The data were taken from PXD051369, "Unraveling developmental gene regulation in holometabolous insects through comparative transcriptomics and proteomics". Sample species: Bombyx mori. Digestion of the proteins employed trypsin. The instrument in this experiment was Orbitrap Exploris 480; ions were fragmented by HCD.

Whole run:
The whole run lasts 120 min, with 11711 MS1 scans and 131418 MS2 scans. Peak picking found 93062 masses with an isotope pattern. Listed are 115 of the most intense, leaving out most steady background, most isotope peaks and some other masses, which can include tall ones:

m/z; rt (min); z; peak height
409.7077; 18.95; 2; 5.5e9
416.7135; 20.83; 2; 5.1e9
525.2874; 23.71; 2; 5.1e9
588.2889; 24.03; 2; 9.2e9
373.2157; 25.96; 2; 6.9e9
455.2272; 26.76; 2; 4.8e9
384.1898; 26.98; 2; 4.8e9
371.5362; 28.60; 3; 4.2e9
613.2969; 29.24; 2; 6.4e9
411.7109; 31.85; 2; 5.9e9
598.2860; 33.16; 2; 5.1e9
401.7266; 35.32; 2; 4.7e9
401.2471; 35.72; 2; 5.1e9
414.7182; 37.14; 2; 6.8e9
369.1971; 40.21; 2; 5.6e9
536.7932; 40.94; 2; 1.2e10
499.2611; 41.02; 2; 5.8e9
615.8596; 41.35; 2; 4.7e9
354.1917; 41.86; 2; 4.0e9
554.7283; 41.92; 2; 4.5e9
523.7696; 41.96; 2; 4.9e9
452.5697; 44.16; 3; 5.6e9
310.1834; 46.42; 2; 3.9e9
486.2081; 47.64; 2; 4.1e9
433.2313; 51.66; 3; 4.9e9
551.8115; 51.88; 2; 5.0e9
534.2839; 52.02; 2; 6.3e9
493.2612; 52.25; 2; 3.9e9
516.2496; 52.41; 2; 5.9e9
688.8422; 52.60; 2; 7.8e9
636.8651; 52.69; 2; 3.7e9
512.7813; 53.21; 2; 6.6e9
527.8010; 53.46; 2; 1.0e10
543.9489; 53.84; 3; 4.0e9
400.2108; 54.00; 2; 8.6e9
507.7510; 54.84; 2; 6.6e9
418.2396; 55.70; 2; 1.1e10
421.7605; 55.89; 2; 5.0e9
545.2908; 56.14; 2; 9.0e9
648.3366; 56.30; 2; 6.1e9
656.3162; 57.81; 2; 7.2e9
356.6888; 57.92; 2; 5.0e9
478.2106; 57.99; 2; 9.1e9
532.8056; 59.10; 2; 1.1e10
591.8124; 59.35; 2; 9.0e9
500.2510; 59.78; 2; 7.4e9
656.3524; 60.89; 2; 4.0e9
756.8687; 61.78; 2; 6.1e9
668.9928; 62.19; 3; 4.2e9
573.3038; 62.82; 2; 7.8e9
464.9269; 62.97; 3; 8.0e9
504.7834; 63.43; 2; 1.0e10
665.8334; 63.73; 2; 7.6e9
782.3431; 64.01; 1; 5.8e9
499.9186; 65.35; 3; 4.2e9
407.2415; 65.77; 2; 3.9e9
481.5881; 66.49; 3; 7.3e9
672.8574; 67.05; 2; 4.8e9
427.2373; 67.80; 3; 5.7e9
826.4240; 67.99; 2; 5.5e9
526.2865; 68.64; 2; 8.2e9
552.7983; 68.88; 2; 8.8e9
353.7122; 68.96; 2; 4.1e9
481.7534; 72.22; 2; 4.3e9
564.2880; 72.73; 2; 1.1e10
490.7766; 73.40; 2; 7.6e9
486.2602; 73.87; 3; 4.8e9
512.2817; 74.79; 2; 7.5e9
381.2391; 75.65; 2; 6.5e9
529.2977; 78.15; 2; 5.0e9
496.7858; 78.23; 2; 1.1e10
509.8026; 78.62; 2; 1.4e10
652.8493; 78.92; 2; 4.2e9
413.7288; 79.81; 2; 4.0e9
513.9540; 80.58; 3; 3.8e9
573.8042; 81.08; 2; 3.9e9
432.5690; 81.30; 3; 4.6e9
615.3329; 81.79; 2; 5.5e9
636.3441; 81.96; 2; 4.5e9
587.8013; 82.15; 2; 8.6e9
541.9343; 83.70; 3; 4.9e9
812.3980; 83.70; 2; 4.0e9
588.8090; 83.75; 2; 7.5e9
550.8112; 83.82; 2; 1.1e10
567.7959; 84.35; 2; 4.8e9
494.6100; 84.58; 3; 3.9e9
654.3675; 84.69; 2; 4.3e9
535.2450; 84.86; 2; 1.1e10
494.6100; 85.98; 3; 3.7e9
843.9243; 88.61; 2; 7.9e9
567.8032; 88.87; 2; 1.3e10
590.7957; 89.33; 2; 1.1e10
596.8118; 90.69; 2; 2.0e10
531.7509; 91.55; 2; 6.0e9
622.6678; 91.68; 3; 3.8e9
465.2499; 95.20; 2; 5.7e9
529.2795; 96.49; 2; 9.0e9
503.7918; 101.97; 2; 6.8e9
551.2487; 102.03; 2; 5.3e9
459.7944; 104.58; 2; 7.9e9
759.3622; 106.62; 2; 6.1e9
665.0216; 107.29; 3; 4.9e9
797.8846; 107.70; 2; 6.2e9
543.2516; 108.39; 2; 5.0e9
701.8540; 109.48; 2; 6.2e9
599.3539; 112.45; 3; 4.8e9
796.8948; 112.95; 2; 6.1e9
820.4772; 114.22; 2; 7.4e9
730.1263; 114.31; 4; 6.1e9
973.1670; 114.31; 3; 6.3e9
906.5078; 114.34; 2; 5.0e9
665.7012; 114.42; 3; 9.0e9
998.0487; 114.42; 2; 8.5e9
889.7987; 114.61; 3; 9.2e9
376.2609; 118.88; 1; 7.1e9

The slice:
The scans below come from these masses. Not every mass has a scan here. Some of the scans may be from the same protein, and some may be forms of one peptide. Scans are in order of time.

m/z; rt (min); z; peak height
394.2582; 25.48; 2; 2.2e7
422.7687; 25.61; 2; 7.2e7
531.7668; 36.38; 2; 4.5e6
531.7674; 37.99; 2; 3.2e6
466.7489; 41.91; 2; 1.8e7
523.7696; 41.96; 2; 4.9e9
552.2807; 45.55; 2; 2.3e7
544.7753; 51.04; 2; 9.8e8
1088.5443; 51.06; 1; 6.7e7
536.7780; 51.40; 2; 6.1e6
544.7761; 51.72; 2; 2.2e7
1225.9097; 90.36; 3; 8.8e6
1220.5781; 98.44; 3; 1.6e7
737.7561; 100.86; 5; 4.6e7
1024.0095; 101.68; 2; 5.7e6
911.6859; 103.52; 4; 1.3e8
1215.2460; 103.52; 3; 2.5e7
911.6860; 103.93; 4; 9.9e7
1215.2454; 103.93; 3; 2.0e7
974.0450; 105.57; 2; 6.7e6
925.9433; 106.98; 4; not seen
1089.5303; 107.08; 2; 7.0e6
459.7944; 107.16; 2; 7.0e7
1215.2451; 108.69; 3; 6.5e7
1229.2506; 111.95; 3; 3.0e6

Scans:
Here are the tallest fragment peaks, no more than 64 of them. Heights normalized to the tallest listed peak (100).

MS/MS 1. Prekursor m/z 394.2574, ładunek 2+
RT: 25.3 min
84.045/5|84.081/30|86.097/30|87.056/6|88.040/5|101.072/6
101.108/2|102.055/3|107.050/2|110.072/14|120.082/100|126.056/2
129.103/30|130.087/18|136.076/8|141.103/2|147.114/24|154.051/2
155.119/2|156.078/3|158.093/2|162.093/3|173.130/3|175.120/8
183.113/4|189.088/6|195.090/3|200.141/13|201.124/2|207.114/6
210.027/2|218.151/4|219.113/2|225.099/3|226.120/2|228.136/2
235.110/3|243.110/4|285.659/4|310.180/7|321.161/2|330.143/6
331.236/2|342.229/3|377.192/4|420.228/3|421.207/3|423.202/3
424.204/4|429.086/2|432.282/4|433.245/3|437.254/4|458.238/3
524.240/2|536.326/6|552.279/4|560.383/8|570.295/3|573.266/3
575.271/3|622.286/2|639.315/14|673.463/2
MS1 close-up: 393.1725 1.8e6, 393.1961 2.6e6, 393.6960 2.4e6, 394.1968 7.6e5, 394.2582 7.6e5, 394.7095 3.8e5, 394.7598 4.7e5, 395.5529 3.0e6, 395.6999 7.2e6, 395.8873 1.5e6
Ions assigned:
- imm L/I, 86.097
- y1-H2O, 129.103
- imm K-NH3, 84.081
- y1, 147.114
- y1-NH3, 130.087
- a2, 200.141
- y5, 560.383
- a1, 87.056
- y4, 432.282
- y2, 218.151
- y6, 673.463
- y2-NH3, 201.124
- imm K, 101.108
- b2, 228.136
- y3, 331.236
What it could be:
#1 NLKTLAK	confident, 99%
Source protein: Vitellogenin (VG, Q27309)

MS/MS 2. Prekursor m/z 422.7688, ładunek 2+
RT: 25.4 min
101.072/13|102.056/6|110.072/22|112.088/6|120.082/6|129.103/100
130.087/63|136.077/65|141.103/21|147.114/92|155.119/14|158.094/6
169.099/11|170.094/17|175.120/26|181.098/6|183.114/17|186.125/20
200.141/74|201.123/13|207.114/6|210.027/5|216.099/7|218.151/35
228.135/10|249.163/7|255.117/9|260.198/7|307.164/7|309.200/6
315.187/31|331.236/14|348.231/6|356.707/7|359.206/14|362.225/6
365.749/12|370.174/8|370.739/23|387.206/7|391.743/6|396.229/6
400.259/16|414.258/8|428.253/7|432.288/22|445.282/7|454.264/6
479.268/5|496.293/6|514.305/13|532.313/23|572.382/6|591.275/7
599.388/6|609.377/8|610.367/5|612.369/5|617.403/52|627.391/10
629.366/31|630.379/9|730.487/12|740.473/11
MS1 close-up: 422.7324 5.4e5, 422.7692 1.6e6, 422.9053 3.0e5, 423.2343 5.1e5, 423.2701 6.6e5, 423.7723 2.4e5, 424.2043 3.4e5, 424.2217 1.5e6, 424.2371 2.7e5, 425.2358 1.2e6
Relative to scan 1, this peptide measures about 57.02 Da heavier. Shared peaks include that scan's b2, y1, y2, y3 and y4. Moved by the same mass: scan 1's y5 to 617.403, y6 to 730.487.
Ions assigned:
- y1-H2O, 129.103
- y1, 147.114
- a2, 200.141
- y1-NH3, 130.087
- y5, 617.403
- y2, 218.151
- y4, 432.288
- internal LK(cam)T, 400.259
- y3, 331.236
- y2-NH3, 201.123
- b4, 514.305
- y6 2+, 365.749
- y6, 730.487
- b2, 228.135
- b5, 627.391
- prec-NH3 2+, 414.258
- b5-H2O, 609.377
- b4-H2O, 496.293
- y5 2+, 309.200
- y5-H2O, 599.388
- b3-NH3, 396.229
- b5-NH3, 610.367
What it could be:
#1 NLK(cam)TLAK	probable, 90%
Source protein: Vitellogenin (VG, Q27309)

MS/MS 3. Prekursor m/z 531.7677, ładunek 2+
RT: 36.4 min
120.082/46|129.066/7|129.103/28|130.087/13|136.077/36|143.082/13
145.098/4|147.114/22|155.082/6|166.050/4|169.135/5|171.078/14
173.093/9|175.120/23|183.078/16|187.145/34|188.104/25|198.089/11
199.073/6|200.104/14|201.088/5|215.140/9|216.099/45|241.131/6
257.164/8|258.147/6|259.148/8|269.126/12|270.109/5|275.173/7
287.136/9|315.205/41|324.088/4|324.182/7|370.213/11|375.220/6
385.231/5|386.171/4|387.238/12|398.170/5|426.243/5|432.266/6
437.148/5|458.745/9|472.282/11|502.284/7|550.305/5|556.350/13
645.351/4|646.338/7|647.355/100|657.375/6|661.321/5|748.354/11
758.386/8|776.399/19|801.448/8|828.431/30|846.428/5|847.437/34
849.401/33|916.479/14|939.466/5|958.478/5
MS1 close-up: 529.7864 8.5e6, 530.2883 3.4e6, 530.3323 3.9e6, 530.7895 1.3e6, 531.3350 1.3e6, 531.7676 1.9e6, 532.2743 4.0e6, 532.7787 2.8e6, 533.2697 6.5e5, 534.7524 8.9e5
Ions assigned:
- y5, 647.355
- b2, 216.099
- imm Y, 136.077
- y7, 847.437
- a2, 188.104
- y1, 175.120
- y6, 776.399
- internal AE-H2O, 183.078
- y3, 387.238
- b3-H2O, 269.126
- y3-NH3, 370.213
- b2-H2O, 198.089
- b3, 287.136
- internal TA, 173.093
- y2-NH3, 257.164
- y6-H2O, 758.386
- y5 2+, 324.182
- b2-NH3, 199.073
- internal TA-H2O, 155.082
- b3-NH3, 270.109
- internal AE, 201.088
- y4, 550.305
- b4-H2O, 398.170
- internal TA-CO, 145.098
What it could be:
#1 NTAEPYP(ox)VR	likely, 75%
Source protein: Vitellogenin (VG, Q27309), if the peptide is right

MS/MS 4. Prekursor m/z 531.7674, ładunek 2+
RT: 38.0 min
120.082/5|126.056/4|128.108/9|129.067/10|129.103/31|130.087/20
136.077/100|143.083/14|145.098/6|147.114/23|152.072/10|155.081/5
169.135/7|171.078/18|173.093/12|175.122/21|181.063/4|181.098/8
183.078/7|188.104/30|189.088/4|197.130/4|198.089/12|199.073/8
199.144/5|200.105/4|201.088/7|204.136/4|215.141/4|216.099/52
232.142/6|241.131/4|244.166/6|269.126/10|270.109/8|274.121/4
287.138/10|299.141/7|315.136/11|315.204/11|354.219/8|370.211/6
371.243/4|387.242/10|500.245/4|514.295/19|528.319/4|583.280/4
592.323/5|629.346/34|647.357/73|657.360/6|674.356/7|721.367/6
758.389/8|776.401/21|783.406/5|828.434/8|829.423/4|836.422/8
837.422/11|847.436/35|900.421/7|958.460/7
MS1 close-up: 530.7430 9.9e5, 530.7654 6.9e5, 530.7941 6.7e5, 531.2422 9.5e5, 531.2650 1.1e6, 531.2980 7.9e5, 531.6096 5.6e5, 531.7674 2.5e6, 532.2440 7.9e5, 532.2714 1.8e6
Ions assigned:
- imm Y, 136.077
- y5, 647.357
- b2, 216.099
- y7, 847.436
- a2, 188.104
- y6, 776.401
- y1, 175.122
- internal TA, 173.093
- b2-H2O, 198.089
- b3-H2O, 269.126
- b3, 287.138
- y3-NH3, 354.219
- y6-H2O, 758.389
- b2-NH3, 199.073
- b3-NH3, 270.109
- internal AE-H2O, 183.078
- internal AE, 201.088
- internal PV-CO, 169.135
- internal TA-CO, 145.098
- internal TA-H2O, 155.081
- y7-H2O, 829.423
- internal PV, 197.130
- y3, 371.243
What it could be:
#1 NTAEP(ox)YPVR	possible, 45%
#2 NTAEPYP(ox)VR	unlikely, 30%
Too few site-determining ions to place the modification firmly.
Source protein: Vitellogenin (VG, Q27309), if the peptide is right

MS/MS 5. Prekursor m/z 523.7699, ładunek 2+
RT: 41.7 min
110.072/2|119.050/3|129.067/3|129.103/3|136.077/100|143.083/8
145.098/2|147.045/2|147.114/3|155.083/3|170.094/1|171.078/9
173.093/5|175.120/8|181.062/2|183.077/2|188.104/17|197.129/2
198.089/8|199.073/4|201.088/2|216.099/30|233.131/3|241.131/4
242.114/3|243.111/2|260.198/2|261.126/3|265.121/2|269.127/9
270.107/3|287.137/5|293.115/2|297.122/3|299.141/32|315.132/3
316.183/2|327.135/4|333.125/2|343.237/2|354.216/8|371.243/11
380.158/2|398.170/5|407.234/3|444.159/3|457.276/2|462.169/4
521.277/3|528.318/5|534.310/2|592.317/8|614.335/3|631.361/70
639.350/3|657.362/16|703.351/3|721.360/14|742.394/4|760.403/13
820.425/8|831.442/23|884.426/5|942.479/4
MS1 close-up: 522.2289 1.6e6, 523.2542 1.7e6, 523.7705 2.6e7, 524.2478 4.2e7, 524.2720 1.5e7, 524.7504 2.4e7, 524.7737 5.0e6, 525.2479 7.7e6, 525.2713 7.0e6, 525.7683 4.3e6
Ions assigned:
- imm Y, 136.077
- y5, 631.361
- b2, 216.099
- y7, 831.442
- a2, 188.104
- y6, 760.403
- y3, 371.243
- b3-H2O, 269.127
- y3-NH3, 354.216
- b2-H2O, 198.089
- y1, 175.120
- b3, 287.137
- internal TA, 173.093
- b4-H2O, 398.170
- y6-H2O, 742.394
- b2-NH3, 199.073
- b3-NH3, 270.107
- internal PY-CO, 233.131
- internal PY, 261.126
- internal TA-H2O, 155.083
- y5-NH3, 614.335
- internal TA-CO, 145.098
- y4, 534.310
- internal AE, 201.088
- y5 2+, 316.183
- internal AE-H2O, 183.077
- internal PV, 197.129
What it could be:
#1 NTAEPYPVR	confident, 99%
Source protein: Vitellogenin (VG, Q27309)
Likely also present: YYEANM(ox)IK, 2+, precursor 524.25. Ions: y1 147.114, y2 260.198, b2 327.135, y3 407.234, y4 521.277, y5 592.317, y6 721.360, y7 884.426

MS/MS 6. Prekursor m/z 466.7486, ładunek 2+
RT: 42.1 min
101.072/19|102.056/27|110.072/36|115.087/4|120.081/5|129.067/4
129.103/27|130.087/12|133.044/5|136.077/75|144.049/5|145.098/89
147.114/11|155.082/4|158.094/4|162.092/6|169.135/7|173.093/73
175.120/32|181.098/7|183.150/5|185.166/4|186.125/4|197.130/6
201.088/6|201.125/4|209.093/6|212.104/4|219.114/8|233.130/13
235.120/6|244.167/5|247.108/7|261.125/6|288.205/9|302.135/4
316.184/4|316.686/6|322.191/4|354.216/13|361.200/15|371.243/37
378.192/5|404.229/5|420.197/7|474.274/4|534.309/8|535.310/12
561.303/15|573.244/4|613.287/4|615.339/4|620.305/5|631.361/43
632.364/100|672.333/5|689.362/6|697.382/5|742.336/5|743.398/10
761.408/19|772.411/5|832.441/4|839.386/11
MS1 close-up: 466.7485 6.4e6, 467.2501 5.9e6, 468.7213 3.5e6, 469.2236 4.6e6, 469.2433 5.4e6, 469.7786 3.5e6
Against scan 5, this peptide measures about 114.04 Da lighter. Recurring here: scan 5's y1, y3, y4, y5 and y5 2+. Shifted by that mass: that scan's b3 to 173.093 (b2 here).
Ions assigned:
- a2, 145.098
- imm Y, 136.077
- b2, 173.093
- y5, 631.361
- y3, 371.243
- y1, 175.120
- imm E, 102.056
- y3-NH3, 354.216
- internal PY-CO, 233.130
- y4, 534.309
- internal PV-CO, 169.135
- internal PV, 197.130
- internal AE, 201.088
- internal PY, 261.125
- b3, 302.135
- b2-H2O, 155.082
- y5 2+, 316.184
- y1-NH3, 158.094
What it could be:
#1 TAEPYPVR	confident, 98%
Source protein: Vitellogenin (VG, Q27309)

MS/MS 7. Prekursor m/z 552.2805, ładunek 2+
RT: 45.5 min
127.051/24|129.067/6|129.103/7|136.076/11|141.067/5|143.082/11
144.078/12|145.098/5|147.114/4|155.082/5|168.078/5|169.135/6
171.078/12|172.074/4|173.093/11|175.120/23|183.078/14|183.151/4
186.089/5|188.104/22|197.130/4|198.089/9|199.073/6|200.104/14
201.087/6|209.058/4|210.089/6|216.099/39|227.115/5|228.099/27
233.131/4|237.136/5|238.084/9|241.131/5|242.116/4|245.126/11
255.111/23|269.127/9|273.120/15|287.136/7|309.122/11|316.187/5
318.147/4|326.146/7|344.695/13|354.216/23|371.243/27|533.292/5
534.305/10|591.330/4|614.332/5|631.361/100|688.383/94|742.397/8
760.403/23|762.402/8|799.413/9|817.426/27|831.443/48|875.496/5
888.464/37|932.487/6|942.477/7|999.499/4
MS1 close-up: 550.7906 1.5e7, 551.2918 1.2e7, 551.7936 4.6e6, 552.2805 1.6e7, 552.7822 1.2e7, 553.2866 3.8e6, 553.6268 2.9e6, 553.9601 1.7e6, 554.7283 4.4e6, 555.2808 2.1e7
Ions assigned:
- y5, 631.361
- b2, 216.099
- y7, 888.464
- y3, 371.243
- y6, 817.426
- y1, 175.120
- y3-NH3, 354.216
- a2, 188.104
- internal TA, 173.093
- imm Y, 136.076
- y4, 534.305
- b3-H2O, 269.127
- y6-H2O, 799.413
- b2-H2O, 198.089
- b3, 287.136
- b2-NH3, 199.073
- internal PV-CO, 169.135
- internal TA-CO, 145.098
- y5 2+, 316.187
- y5-NH3, 614.332
- internal TA-H2O, 155.082
- internal PV, 197.130
What it could be:
#1 NTAE(cam)PYPVR	possible, 45%
#2 (cam)-NTAEPYPVR	possible, 40%
Too few site-determining ions to place the modification firmly.
Source protein: Vitellogenin (VG, Q27309), if the peptide is right

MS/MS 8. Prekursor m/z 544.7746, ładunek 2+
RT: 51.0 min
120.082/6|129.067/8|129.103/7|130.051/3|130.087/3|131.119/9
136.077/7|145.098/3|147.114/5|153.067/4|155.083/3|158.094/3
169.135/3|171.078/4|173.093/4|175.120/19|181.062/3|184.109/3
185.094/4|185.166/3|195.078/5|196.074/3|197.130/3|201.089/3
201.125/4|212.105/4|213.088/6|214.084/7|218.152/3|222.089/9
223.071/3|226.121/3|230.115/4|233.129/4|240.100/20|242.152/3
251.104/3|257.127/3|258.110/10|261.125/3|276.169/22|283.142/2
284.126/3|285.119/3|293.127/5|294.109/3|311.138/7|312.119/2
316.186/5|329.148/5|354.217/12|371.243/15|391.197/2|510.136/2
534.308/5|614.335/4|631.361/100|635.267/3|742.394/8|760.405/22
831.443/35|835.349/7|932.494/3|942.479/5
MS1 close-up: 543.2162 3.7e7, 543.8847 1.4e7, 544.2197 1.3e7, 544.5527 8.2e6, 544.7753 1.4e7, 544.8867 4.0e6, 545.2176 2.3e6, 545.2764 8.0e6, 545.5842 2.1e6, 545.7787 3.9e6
Relative to scan 5, this peptide measures about 42.01 Da heavier. Recurring here: scan 5's y1, y3, y4, y5, y5 2+, y6 and y7. Moved by the same mass: that scan's b2 to 258.110, b3 to 329.148.
Ions assigned:
- y5, 631.361
- y7, 831.443
- y6, 760.405
- b2-H2O, 240.100
- y1, 175.120
- y3, 371.243
- y3-NH3, 354.217
- b2, 258.110
- a1, 129.067
- y6-H2O, 742.394
- imm Y, 136.077
- b3-H2O, 311.138
- y5 2+, 316.186
- b3, 329.148
- y4, 534.308
- a2, 230.115
- internal TA, 173.093
- y5-NH3, 614.335
- internal PY-CO, 233.129
- internal TA-CO, 145.098
- y8, 932.494
- internal PY, 261.125
- internal PV, 197.130
- internal TA-H2O, 155.083
- internal PV-CO, 169.135
- internal AE, 201.089
- y1-NH3, 158.094
- b3-NH3, 312.119
What it could be:
#1 (ac)-NTAEPYPVR	probable, 90%
Source protein: Vitellogenin (VG, Q27309)

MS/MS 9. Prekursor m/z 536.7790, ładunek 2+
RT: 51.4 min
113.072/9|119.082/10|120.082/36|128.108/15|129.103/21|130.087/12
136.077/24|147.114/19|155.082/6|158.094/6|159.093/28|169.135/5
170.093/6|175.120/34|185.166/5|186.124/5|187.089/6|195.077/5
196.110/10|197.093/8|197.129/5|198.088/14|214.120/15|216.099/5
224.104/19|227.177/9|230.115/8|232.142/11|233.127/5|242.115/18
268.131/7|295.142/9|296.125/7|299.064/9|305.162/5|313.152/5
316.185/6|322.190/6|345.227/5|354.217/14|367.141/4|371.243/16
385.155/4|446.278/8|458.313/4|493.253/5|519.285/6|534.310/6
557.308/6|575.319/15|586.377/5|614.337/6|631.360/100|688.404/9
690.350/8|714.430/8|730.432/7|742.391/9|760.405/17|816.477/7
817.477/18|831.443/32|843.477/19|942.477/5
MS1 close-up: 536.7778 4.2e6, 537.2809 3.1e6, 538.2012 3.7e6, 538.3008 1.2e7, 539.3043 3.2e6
Against scan 5, this peptide measures about 26.02 Da heavier. Shared peaks include that scan's y1, y3, y4, y5, y5 2+, y6 and y7. Moved by the same mass: that scan's b2 to 242.115, b3 to 313.152.
Ions assigned:
- y5, 631.360
- y1, 175.120
- y7, 831.443
- imm Y, 136.077
- b2-H2O, 224.104
- b2, 242.115
- y6, 760.405
- y3, 371.243
- a2, 214.120
- y3-NH3, 354.217
- y6-H2O, 742.391
- a1, 113.072
- b3-H2O, 295.142
- b3-NH3, 296.125
- y4, 534.310
- y5 2+, 316.185
- y1-NH3, 158.094
- y5-NH3, 614.337
- internal PV-CO, 169.135
- internal PV, 197.129
- b3, 313.152
What it could be:
#1 (+26)-NTAEPYPVR	probable, 90%
Source protein: Vitellogenin (VG, Q27309)

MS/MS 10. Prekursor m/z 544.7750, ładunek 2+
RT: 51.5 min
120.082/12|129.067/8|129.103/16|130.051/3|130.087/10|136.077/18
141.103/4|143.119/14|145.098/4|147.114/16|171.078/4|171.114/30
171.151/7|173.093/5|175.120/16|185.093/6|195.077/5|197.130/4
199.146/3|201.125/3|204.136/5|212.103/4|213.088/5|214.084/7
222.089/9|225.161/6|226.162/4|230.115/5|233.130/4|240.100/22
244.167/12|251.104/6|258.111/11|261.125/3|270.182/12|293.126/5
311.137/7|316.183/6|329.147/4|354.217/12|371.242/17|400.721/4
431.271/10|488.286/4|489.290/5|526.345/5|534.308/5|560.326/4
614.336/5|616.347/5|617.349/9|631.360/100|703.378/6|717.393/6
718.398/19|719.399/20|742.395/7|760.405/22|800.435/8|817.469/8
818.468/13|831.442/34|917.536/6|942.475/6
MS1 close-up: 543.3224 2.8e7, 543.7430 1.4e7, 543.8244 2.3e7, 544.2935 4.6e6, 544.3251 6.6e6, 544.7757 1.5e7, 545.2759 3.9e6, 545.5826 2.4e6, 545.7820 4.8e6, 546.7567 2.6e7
Same precursor as scan 8. Recurring here: scan 8's b3, y1, y3, y4, y5, y5 2+, y6 and y7.
Ions assigned:
- y5, 631.360
- y7, 831.442
- y6, 760.405
- b2-H2O, 240.100
- imm Y, 136.077
- y3, 371.242
- y1, 175.120
- y3-NH3, 354.217
- b2, 258.111
- a1, 129.067
- y6-H2O, 742.395
- b3-H2O, 311.137
- y5 2+, 316.183
- y4, 534.308
- a2, 230.115
- internal TA, 173.093
- y5-NH3, 614.336
- internal PY-CO, 233.130
- internal PV, 197.130
- b3, 329.147
- internal TA-CO, 145.098
- internal PY, 261.125
What it could be:
#1 (ac)-NTAEPYPVR	probable, 90%
Source protein: Vitellogenin (VG, Q27309)

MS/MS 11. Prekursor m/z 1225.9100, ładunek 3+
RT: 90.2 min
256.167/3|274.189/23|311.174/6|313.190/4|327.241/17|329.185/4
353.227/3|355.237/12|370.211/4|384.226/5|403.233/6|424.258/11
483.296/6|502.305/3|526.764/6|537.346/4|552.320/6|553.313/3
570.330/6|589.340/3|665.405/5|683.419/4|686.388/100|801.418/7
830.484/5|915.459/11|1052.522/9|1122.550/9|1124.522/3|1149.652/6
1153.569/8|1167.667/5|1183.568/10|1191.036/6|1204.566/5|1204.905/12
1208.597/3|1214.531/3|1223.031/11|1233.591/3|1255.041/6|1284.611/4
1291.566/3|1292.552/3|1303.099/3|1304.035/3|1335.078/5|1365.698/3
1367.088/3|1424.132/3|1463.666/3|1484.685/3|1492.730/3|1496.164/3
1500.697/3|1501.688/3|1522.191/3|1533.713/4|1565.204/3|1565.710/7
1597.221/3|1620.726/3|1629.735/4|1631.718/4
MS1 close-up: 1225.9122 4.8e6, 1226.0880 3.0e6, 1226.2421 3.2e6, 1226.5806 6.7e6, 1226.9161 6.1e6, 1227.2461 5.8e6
Ions assigned:
- y6, 686.388
- y2, 274.189
- a4, 327.241
- b4, 355.237
- y8, 915.459
- y22-CH4SO 2+, 1223.031
- y9, 1052.522
- y10, 1153.569
- y7, 801.418
- b6-H2O, 552.320
- y9 2+, 526.764
- y3, 403.233
- internal IQS-H2O, 311.174
- y22 2+, 1255.041
- b5, 483.296
- b11-H2O, 1149.652
- b6, 570.330
- y24-CH4SO 2+, 1335.078
- b8, 830.484
- b11, 1167.667
- b7-H2O, 665.405
- internal AAIQ, 384.226
- internal IQS, 329.185
- b7, 683.419
- internal AIQ, 313.190
- y11, 1284.611
- y14, 1631.718
- y28 2+, 1597.221
- internal AAI, 256.167
- y5, 589.340
- y13, 1484.685
- y4, 502.305
- y24 2+, 1367.088
What it could be:
#1 VAAIQSIFISHPTGEM(diox)MQAM(ox)AEMTHNDPSVEVR	likely, 70%
#2 VAAIQSIFISHPTGEM(diox)M(ox)QAMAEMTHNDPSVEVR	unlikely, 15%
Too few site-determining ions to place the modification firmly.
Source protein: Vitellogenin (VG, Q27309)

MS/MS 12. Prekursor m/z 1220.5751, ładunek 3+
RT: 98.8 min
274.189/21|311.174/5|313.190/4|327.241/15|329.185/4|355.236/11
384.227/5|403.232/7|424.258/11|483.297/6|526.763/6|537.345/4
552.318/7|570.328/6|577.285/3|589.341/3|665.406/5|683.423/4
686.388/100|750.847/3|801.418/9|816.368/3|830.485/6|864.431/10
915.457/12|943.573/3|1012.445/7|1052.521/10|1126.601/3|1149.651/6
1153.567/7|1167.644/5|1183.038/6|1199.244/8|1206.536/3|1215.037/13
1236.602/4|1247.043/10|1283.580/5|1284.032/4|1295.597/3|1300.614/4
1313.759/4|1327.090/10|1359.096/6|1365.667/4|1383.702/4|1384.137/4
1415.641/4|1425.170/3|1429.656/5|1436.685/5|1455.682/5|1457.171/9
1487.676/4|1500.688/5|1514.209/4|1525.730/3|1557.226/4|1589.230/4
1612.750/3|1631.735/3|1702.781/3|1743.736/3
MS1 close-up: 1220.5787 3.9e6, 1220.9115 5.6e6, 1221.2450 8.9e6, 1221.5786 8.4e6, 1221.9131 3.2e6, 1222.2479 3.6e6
Ions assigned:
- y6, 686.388
- y2, 274.189
- a4, 327.241
- y22-CH4SO 2+, 1215.037
- y8, 915.457
- b4, 355.236
- y22 2+, 1247.043
- y24-CH4SO 2+, 1327.090
- y9, 1052.521
- y7, 801.418
- prec-CH4SO 3+, 1199.244
- y3, 403.232
- y10, 1153.567
- b6-H2O, 552.318
- b11-H2O, 1149.651
- b5, 483.297
- y9 2+, 526.763
- b6, 570.328
- y24 2+, 1359.096
- b8, 830.485
- internal IQS-H2O, 311.174
- b11, 1167.644
- y11-NH3, 1283.580
- b7-H2O, 665.406
- y13, 1500.688
- y12, 1429.656
- y13-CH4SO, 1436.685
- internal AAIQ, 384.227
- b7, 683.423
- y11, 1300.614
- b27 2+, 1487.676
- internal IQS, 329.185
- y28-CH4SO 2+, 1557.226
- y28 2+, 1589.230
- y25 2+, 1415.641
- internal AIQ, 313.190
- y11-CH4SO, 1236.602
- y13 2+, 750.847
- y14, 1631.735
- y5, 589.341
- b24-H2O 2+, 1295.597
- y14 2+, 816.368
- b9, 943.573
- y10 2+, 577.285
- y15, 1702.781
What it could be:
#1 VAAIQSIFISHPTGEMM(ox)QAMAEM(ox)THNDPSVEVR	possible, 50%
#2 VAAIQSIFISHPTGEM(ox)MQAMAEM(ox)THNDPSVEVR	possible, 50%
Too few site-determining ions to place the modification firmly.
Source protein: Vitellogenin (VG, Q27309)

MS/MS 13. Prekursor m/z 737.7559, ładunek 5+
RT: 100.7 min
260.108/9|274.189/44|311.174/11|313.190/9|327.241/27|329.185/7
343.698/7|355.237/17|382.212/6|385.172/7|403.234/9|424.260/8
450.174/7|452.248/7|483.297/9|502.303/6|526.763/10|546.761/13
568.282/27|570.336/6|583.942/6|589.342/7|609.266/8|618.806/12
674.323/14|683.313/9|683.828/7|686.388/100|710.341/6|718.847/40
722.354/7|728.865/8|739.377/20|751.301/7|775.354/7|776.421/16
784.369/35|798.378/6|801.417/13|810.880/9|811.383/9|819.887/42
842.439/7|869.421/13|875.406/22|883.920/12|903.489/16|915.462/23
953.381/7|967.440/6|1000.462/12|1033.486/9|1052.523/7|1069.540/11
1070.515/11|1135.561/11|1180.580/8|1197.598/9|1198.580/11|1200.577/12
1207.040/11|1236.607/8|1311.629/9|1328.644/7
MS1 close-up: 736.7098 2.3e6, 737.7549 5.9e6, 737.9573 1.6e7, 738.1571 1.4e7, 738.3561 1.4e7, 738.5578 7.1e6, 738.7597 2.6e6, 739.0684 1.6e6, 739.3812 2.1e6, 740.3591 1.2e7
Ions assigned:
- y6, 686.388
- y2, 274.189
- a4, 327.241
- y10-H2O 2+, 568.282
- y8, 915.462
- b4, 355.237
- b15 2+, 776.421
- y7, 801.417
- b27 3+, 1000.462
- y10-H2O, 1135.561
- internal IQS-H2O, 311.174
- y9 2+, 526.763
- internal AIQ, 313.190
- b5, 483.297
- y3, 403.234
- internal IQS, 329.185
- y6 2+, 343.698
- y5, 589.342
- y9, 1052.523
- b6, 570.336
- y4, 502.303
What it could be:
#1 VAAIQSIFISHPTGEMMQAMAEM(cam)THNDPSVEVR	unlikely, 10%
#2 VAAIQSIFISHPTGEMMQAM(cam)AEMTHNDPSVEVR	unlikely, 10%
#3 VAAIQSIFISHPTGEMM(cam)QAMAEMTHNDPSVEVR	unlikely, 5%
Too few site-determining ions to place the modification firmly.
Source protein: Vitellogenin (VG, Q27309), if the peptide is right

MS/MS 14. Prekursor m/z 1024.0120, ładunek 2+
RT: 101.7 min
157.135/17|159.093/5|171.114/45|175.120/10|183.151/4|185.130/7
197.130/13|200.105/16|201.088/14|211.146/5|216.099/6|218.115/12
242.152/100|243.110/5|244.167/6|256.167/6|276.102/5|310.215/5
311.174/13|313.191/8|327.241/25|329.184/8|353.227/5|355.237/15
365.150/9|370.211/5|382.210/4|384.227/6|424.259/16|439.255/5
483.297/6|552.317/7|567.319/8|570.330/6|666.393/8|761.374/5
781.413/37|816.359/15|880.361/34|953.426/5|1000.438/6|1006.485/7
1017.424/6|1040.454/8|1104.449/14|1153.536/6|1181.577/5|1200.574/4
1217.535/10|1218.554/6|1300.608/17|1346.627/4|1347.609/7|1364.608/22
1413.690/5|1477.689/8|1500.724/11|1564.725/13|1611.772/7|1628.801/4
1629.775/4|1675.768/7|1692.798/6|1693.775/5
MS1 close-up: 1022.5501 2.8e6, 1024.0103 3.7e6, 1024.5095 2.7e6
Ions assigned:
- b3, 242.152
- b2, 171.114
- y8, 880.361
- a4, 327.241
- y12, 1364.608
- internal AI-CO, 157.135
- y12-CH4SO, 1300.608
- y2-H2O, 200.105
- b4, 355.237
- y8-CH4SO, 816.359
- y10, 1104.449
- y2-NH3, 201.088
- y14, 1564.725
- internal IQS-H2O, 311.174
- y2, 218.115
- y14-CH4SO, 1500.724
- y11, 1217.535
- y3, 365.150
- b7-NH3, 666.393
- y10-CH4SO, 1040.454
- internal IQS, 329.184
- internal AIQ, 313.191
- y13, 1477.689
- b6-H2O, 552.317
- y15-NH3, 1675.768
- internal AI, 185.130
- internal QS, 216.099
- b6, 570.330
- y9, 1017.424
- y15, 1692.798
- internal AAI, 256.167
- internal AAIQ, 384.227
- b5, 483.297
- y11-CH4SO, 1153.536
- internal M(ox)Q, 276.102
- y13-CH4SO, 1413.690
- y9-CH4SO, 953.426
What it could be:
#1 VAAIQSIFISHPTGEMM(ox)QA	probable, 85%
#2 VAAIQSIFISHPTGEM(ox)MQA	unlikely, 15%
Too few site-determining ions to place the modification firmly.
Source protein: Vitellogenin (VG, Q27309)

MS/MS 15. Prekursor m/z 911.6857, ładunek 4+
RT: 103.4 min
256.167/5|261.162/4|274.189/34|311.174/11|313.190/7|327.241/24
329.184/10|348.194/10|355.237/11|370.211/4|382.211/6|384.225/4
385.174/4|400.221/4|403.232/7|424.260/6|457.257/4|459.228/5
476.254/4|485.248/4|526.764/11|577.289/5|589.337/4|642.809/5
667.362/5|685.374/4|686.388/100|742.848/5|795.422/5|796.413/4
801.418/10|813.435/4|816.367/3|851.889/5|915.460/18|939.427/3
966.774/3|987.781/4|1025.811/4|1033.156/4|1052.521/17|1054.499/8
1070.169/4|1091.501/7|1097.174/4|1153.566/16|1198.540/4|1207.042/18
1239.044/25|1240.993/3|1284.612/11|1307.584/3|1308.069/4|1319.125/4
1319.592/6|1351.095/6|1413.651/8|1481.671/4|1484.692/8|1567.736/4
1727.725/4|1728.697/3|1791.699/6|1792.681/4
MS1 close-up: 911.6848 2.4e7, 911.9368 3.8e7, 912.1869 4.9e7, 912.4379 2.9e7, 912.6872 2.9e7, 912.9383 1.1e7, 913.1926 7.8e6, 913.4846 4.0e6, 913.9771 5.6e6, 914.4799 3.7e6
Ions assigned:
- y6, 686.388
- y2, 274.189
- y22 2+, 1239.044
- a4, 327.241
- y8, 915.460
- y22-CH4SO 2+, 1207.042
- y9, 1052.521
- y10, 1153.566
- y11, 1284.612
- internal IQS-H2O, 311.174
- b4, 355.237
- y9 2+, 526.764
- internal SIF, 348.194
- y7, 801.418
- internal IQS, 329.184
- y12, 1413.651
- y13, 1484.692
- internal AIQ, 313.190
- y3, 403.232
- y24 2+, 1351.095
- y10 2+, 577.289
- internal AAI, 256.167
- y13 2+, 742.848
- y15 2+, 851.889
- y11 2+, 642.809
- y29 3+, 1097.174
- internal AAIQ, 384.225
- internal QSIF, 476.254
- y26 3+, 987.781
- y5, 589.337
- internal PTGE, 385.174
- internal AIQS, 400.221
- internal IF, 261.162
- y14-CH4SO, 1567.736
- y23 2+, 1307.584
- y14 2+, 816.367
What it could be:
#1 VAAIQSIFISHPTGEMMQAM(ox)AEMTHNDPSVEVR	probable, 90%
Source protein: Vitellogenin (VG, Q27309)

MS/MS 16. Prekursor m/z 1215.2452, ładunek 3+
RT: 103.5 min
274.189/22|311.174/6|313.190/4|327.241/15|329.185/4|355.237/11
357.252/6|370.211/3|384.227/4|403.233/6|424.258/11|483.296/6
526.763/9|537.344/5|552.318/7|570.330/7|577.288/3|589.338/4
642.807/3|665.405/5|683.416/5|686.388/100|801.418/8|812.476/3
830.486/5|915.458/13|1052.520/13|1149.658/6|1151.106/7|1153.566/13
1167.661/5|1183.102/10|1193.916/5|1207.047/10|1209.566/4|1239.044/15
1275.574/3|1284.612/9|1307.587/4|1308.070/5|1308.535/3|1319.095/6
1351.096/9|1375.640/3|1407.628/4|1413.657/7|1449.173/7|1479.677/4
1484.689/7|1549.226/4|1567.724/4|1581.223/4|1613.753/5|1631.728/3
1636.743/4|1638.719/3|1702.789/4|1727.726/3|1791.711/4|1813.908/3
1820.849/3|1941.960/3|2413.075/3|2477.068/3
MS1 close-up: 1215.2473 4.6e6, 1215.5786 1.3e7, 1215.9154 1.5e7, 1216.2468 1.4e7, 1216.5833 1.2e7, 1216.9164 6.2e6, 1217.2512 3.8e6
The same neutral mass as scan 15, at another charge and at about the same time. Recurring here: scan 15's y10, y10 2+, y11, y11 2+, y12, y13, y22 2+ and y24 2+.
Ions assigned:
- y6, 686.388
- y2, 274.189
- y22 2+, 1239.044
- a4, 327.241
- y8, 915.458
- y9, 1052.520
- y10, 1153.566
- b4, 355.237
- y22-CH4SO 2+, 1207.047
- y11, 1284.612
- y9 2+, 526.763
- y24 2+, 1351.096
- y7, 801.418
- y13, 1484.689
- b6, 570.330
- y12, 1413.657
- b6-H2O, 552.318
- internal IQS-H2O, 311.174
- y3, 403.233
- y24-CH4SO 2+, 1319.095
- b11-H2O, 1149.658
- b5, 483.296
- prec-CH4SO 3+, 1193.916
- b8, 830.486
- b7-H2O, 665.405
- b11, 1167.661
- b7, 683.416
- internal AIQ, 313.190
- internal AAIQ, 384.227
- internal IQS, 329.185
- y28 2+, 1581.223
- b27 2+, 1479.677
- y25 2+, 1407.628
- y14-CH4SO, 1567.724
- y29-NH3 2+, 1636.743
- prec-NH3 3+, 1209.566
- y28-CH4SO 2+, 1549.226
- y5, 589.338
- y22-CH4SO, 2413.075
- y10 2+, 577.288
- y11 2+, 642.807
- y22, 2477.068
- b18, 1941.960
- b17, 1813.908
- b8-H2O, 812.476
- y25-CH4SO 2+, 1375.640
- y14, 1631.728
What it could be:
#1 VAAIQSIFISHPTGEMMQAM(ox)AEMTHNDPSVEVR	confident, 98%
Source protein: Vitellogenin (VG, Q27309)

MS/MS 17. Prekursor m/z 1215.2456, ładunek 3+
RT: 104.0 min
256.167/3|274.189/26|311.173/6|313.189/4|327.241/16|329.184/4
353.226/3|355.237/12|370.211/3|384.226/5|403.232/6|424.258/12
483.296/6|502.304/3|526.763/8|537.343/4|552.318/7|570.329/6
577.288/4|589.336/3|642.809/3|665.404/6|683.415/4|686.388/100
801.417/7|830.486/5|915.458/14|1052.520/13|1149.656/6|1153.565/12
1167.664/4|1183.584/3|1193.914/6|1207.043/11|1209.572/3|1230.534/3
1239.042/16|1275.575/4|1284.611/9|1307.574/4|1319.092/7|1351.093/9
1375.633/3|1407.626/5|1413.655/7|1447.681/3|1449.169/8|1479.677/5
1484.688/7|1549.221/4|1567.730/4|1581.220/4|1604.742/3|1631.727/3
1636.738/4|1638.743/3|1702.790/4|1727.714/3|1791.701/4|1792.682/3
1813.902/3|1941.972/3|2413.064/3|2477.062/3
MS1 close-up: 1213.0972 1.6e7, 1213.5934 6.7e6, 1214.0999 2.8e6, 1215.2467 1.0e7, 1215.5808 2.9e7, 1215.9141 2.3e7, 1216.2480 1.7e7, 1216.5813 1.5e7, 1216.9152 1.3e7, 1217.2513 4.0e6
The same precursor as scan 16. The peaks in common include that scan's y12, y13, y14, y22, y22 2+, y24 2+, y25 2+ and y28 2+.
Ions assigned:
- y6, 686.388
- y2, 274.189
- a4, 327.241
- y22 2+, 1239.042
- y8, 915.458
- y9, 1052.520
- y10, 1153.565
- b4, 355.237
- y22-CH4SO 2+, 1207.043
- y11, 1284.611
- y24 2+, 1351.093
- y9 2+, 526.763
- y13, 1484.688
- y7, 801.417
- y12, 1413.655
- y24-CH4SO 2+, 1319.092
- b6-H2O, 552.318
- y3, 403.232
- internal IQS-H2O, 311.173
- b6, 570.329
- b11-H2O, 1149.656
- prec-CH4SO 3+, 1193.914
- b5, 483.296
- b7-H2O, 665.404
- b8, 830.486
- y25 2+, 1407.626
- internal AAIQ, 384.226
- b27 2+, 1479.677
- b11, 1167.664
- y23 2+, 1307.574
- b7, 683.415
- y28 2+, 1581.220
- internal IQS, 329.184
- internal AIQ, 313.189
- y14-CH4SO, 1567.730
- y28-CH4SO 2+, 1549.221
- y29-NH3 2+, 1636.738
- y10 2+, 577.288
- y23-CH4SO 2+, 1275.575
- b17, 1813.902
- y22-CH4SO, 2413.064
- y5, 589.336
- y22-NH3 2+, 1230.534
- y14, 1631.727
- y22, 2477.062
- y25-CH4SO 2+, 1375.633
- b18, 1941.972
- prec-NH3 3+, 1209.572
- y4, 502.304
- y11 2+, 642.809
- internal AAI, 256.167
What it could be:
#1 VAAIQSIFISHPTGEMMQAM(ox)AEMTHNDPSVEVR	confident, 98%
Source protein: Vitellogenin (VG, Q27309)

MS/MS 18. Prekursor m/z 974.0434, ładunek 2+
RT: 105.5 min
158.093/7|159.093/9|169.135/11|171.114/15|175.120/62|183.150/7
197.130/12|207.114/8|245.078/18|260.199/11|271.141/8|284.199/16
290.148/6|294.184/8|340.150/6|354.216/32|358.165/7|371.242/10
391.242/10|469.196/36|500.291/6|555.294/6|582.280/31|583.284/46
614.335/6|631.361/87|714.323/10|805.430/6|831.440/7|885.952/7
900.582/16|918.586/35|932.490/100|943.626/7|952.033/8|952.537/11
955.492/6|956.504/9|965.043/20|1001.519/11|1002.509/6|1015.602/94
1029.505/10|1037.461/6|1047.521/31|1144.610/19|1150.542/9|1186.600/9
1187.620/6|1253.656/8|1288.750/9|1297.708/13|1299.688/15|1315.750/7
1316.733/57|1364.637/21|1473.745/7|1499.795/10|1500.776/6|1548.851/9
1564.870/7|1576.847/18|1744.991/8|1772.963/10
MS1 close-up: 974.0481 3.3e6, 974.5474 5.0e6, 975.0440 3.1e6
Relative to scan 5, the neutral mass is about 900.55 Da heavier. Shared peaks include that scan's y1, y3, y5 and y7.
Ions assigned:
- y8, 932.490
- b9, 1015.602
- y5, 631.361
- y1, 175.120
- b12, 1316.733
- y3-NH3, 354.216
- y9, 1047.521
- prec-H2O 2+, 965.043
- b14, 1576.847
- b3, 284.199
- b2, 171.114
- internal PV, 197.130
- internal PV-CO, 169.135
- b16, 1772.963
- y3, 371.242
- y9-H2O, 1029.505
- y13-NH3, 1499.795
- y10-NH3, 1186.600
- a14, 1548.851
- y1-NH3, 158.093
- y7, 831.440
- y5-NH3, 614.335
- b5-H2O, 500.291
What it could be:
#1 AVLFSILRN(deam)TAEPYPVR	confident, 99%
Source protein: Vitellogenin (VG, Q27309)

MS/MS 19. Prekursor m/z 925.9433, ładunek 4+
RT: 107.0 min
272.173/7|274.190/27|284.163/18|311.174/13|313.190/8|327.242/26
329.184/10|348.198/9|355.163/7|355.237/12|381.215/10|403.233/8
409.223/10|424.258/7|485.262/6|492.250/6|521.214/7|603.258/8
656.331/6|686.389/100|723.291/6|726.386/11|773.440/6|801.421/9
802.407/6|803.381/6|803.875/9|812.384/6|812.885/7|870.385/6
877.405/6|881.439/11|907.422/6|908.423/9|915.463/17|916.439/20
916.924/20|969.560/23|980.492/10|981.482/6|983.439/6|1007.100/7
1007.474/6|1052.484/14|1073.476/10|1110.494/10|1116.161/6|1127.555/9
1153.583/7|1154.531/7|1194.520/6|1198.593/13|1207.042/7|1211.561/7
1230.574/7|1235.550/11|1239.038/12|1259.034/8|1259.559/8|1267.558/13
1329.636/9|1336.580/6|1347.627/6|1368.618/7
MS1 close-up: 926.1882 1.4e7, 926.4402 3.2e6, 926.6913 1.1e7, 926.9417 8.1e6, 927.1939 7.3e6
Ions assigned: none
What it could be: unidentified

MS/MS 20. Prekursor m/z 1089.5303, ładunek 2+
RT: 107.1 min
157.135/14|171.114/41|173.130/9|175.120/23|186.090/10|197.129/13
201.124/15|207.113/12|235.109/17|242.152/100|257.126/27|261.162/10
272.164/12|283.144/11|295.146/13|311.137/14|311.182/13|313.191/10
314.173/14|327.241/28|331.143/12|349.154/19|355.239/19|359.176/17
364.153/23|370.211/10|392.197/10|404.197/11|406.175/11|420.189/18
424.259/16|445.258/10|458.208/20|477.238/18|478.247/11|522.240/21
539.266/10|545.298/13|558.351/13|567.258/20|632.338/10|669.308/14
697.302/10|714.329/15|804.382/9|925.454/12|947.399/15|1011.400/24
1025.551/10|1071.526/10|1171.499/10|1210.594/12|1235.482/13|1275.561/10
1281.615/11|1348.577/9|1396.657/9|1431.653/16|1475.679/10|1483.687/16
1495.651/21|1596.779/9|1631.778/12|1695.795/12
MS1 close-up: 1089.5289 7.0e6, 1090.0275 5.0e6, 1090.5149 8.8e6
Relative to scan 14, this peptide measures about 131.04 Da heavier. Recurring here: scan 14's b2, b3 and b4. Moved by the same mass: scan 14's y2 to 349.154 (y3 here), y8 to 1011.400 (y9 here), y10 to 1235.482 (y11 here), y11 to 1348.577 (y12 here), y12 to 1495.651 (y13 here).
Ions assigned:
- b3, 242.152
- b2, 171.114
- a4, 327.241
- y9, 1011.400
- y13, 1495.651
- b4, 355.239
- y3, 349.154
- y13-CH4SO, 1431.653
- y9-CH4SO, 947.399
- y11, 1235.482
- y3-H2O, 331.143
- y11-CH4SO, 1171.499
- internal AIQ, 313.191
- y12, 1348.577
What it could be:
#1 VAAIQSIFISHPTGEMM(ox)QAM	possible, 50%
#2 VAAIQSIFISHPTGEM(ox)MQAM	unlikely, 30%
Too few site-determining ions to place the modification firmly.
Source protein: Vitellogenin (VG, Q27309)

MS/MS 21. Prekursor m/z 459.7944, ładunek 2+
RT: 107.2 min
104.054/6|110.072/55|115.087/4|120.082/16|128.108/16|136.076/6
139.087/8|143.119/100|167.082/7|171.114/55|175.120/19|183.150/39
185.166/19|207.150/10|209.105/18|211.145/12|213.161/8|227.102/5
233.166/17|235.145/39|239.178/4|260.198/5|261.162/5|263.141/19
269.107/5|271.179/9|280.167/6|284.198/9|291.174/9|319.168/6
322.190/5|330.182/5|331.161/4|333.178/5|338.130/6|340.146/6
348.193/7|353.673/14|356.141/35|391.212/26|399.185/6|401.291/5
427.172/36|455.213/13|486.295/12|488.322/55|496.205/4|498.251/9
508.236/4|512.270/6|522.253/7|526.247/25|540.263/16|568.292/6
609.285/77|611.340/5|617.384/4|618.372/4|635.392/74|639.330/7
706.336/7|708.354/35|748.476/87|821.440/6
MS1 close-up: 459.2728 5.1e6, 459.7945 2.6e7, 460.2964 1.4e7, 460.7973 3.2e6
Compared with scan 18, this peptide measures about 1028.50 Da lighter. The peaks in common include that scan's b2, b3 and y1.
Ions assigned:
- a2, 143.119
- y6, 748.476
- y5, 635.392
- b2, 171.114
- y4, 488.322
- y1, 175.120
- imm F, 120.082
- b3, 284.198
- y2-NH3, 271.179
- internal LFS, 348.193
- internal LFS-H2O, 330.182
- y3, 401.291
- y5-H2O, 617.384
What it could be:
#1 AVLFSILR	confident, 99%
Source protein: Vitellogenin (VG, Q27309)

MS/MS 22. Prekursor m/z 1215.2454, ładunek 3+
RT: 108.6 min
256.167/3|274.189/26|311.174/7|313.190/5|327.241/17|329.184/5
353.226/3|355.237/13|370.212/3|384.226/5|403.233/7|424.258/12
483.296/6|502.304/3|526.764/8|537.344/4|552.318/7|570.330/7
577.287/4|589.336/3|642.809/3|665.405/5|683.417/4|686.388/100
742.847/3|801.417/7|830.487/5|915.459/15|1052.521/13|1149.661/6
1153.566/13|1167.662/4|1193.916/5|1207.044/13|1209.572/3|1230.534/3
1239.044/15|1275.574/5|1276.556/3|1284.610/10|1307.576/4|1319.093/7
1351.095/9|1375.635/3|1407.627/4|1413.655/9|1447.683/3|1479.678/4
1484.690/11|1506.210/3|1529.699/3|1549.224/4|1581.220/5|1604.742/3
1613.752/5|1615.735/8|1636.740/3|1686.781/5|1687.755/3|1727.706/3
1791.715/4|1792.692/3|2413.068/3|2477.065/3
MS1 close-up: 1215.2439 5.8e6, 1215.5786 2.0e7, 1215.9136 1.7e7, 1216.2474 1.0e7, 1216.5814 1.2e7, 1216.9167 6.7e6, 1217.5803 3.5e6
The same precursor as scan 16, but 5 min later. A modification may sit on another residue here, which would move the fragments between the two sites. The peaks in common include scan 16's y11 2+, y12, y13, y22, y22 2+, y24 2+, y25 2+ and y28 2+.
Ions assigned:
- y6, 686.388
- y2, 274.189
- a4, 327.241
- y22 2+, 1239.044
- y8, 915.459
- y9, 1052.521
- y22-CH4SO 2+, 1207.044
- b4, 355.237
- y10, 1153.566
- y13, 1484.690
- y11, 1284.610
- y12, 1413.655
- y24 2+, 1351.095
- y9 2+, 526.764
- y14, 1615.735
- y7, 801.417
- b6-H2O, 552.318
- b6, 570.330
- internal IQS-H2O, 311.174
- y3, 403.233
- y24-CH4SO 2+, 1319.093
- b11-H2O, 1149.661
- b5, 483.296
- prec-CH4SO 3+, 1193.916
- y15, 1686.781
- internal AAIQ, 384.226
- b8, 830.487
- b7-H2O, 665.405
- internal AIQ, 313.190
- y23-CH4SO 2+, 1275.574
- y28 2+, 1581.220
- internal IQS, 329.184
- b11, 1167.662
- b27 2+, 1479.678
- b7, 683.417
- y25 2+, 1407.627
- y23 2+, 1307.576
- y28-CH4SO 2+, 1549.224
- y10 2+, 577.287
- y29-NH3 2+, 1636.740
- y5, 589.336
- y22-CH4SO, 2413.068
- y22-NH3 2+, 1230.534
- y22, 2477.065
- internal AAI, 256.167
- y11 2+, 642.809
- y25-CH4SO 2+, 1375.635
- y4, 502.304
- prec-NH3 3+, 1209.572
- y13 2+, 742.847
What it could be:
#1 VAAIQSIFISHPTGEM(ox)MQAMAEMTHNDPSVEVR	possible, 55%
#2 VAAIQSIFISHPTGEMM(ox)QAMAEMTHNDPSVEVR	possible, 45%
Too few site-determining ions to place the modification firmly.
Source protein: Vitellogenin (VG, Q27309)

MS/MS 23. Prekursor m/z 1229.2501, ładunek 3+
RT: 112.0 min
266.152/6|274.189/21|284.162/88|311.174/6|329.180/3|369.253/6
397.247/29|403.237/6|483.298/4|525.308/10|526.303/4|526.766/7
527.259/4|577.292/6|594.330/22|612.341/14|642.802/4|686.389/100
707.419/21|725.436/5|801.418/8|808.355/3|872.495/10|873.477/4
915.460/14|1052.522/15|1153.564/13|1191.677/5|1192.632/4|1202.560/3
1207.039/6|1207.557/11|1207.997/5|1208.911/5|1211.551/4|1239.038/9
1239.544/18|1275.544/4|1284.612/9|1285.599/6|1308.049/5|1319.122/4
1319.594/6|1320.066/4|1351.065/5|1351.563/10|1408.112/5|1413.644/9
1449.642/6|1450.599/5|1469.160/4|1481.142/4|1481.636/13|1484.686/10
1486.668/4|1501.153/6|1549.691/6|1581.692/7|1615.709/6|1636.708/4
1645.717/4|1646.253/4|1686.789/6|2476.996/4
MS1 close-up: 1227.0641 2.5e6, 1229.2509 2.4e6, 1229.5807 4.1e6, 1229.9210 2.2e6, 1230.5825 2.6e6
Ions assigned:
- y6, 686.389
- b3, 284.162
- b4, 397.247
- b6-H2O, 594.330
- b7-H2O, 707.419
- y2, 274.189
- y22 2+ isotope, 1239.544
- y9, 1052.522
- b6, 612.341
- y8, 915.460
- y26 2+ isotope, 1481.636
- y10, 1153.564
- y13, 1484.686
- y24 2+ isotope, 1351.563
- b8, 872.495
- b5, 525.308
- y11, 1284.612
- y22 2+, 1239.038
- y12, 1413.644
- y7, 801.418
- y9 2+, 526.766
- y14, 1615.709
- y3, 403.237
- y22-CH4SO 2+, 1207.039
- y15, 1686.789
- b3-H2O, 266.152
- a4, 369.253
- y10 2+, 577.292
- b11-H2O, 1191.677
- b7, 725.436
- y24 2+, 1351.065
- y26 2+, 1481.142
- b11-NH3, 1192.632
- y11 2+, 642.802
- y14 2+, 808.355
What it could be:
#1 (ac)-VAAIQSIFISHPTGEM(ox)MQAMAEMTHNDPSVEVR	possible, 45%
#2 (ac)-VAAIQSIFISHPTGEMM(ox)QAMAEMTHNDPSVEVR	possible, 40%
Too few site-determining ions to place the modification firmly.
Source protein: Vitellogenin (VG, Q27309)

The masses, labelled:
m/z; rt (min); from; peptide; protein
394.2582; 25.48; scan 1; NLKTLAK; VG
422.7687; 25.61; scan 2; NLK(cam)TLAK; VG
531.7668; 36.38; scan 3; NTAEPYP(ox)VR (uncertain); VG, if the peptide is right
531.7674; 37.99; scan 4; NTAEP(ox)YPVR (only a guess); VG, if the peptide is right
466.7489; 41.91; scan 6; TAEPYPVR; VG
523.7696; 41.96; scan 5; NTAEPYPVR; VG
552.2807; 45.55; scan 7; NTAE(cam)PYPVR (only a guess); VG, if the peptide is right
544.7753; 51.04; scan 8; (ac)-NTAEPYPVR; VG
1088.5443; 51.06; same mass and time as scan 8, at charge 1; (ac)-NTAEPYPVR; VG
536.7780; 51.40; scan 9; (+26)-NTAEPYPVR; VG
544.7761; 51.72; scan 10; (ac)-NTAEPYPVR; VG
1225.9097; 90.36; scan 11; VAAIQSIFISHPTGEM(diox)MQAM(ox)AEMTHNDPSVEVR (site uncertain); VG
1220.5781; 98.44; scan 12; VAAIQSIFISHPTGEMM(ox)QAMAEM(ox)THNDPSVEVR (site uncertain); VG
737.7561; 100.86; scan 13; VAAIQSIFISHPTGEMMQAMAEM(cam)THNDPSVEVR (only a guess); VG, if the peptide is right
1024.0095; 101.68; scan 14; VAAIQSIFISHPTGEMM(ox)QA (site uncertain); VG
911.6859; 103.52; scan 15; VAAIQSIFISHPTGEMMQAM(ox)AEMTHNDPSVEVR; VG
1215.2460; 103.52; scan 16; VAAIQSIFISHPTGEMMQAM(ox)AEMTHNDPSVEVR; VG
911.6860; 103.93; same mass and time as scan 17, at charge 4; VAAIQSIFISHPTGEMMQAM(ox)AEMTHNDPSVEVR; VG
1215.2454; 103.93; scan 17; VAAIQSIFISHPTGEMMQAM(ox)AEMTHNDPSVEVR; VG
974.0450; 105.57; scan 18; AVLFSILRN(deam)TAEPYPVR; VG
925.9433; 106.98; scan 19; unknown; -
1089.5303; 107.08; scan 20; VAAIQSIFISHPTGEMM(ox)QAM (site uncertain); VG
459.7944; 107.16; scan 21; AVLFSILR; VG
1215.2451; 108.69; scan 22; VAAIQSIFISHPTGEM(ox)MQAMAEMTHNDPSVEVR (site uncertain); VG
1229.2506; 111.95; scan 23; (ac)-VAAIQSIFISHPTGEM(ox)MQAMAEMTHNDPSVEVR (site uncertain); VG

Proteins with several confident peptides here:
- Scans 1, 2, 5, 6, 8, 9, 10, 11, 12, 14, 15, 16, 17, 18, 20, 21, 22 and 23: 8 peptides of Vitellogenin (VG, Q27309). These scans cover residues 674-680 and 688-737 of its 1782 residues. Scans 3, 4, 7 and 13 may belong here too.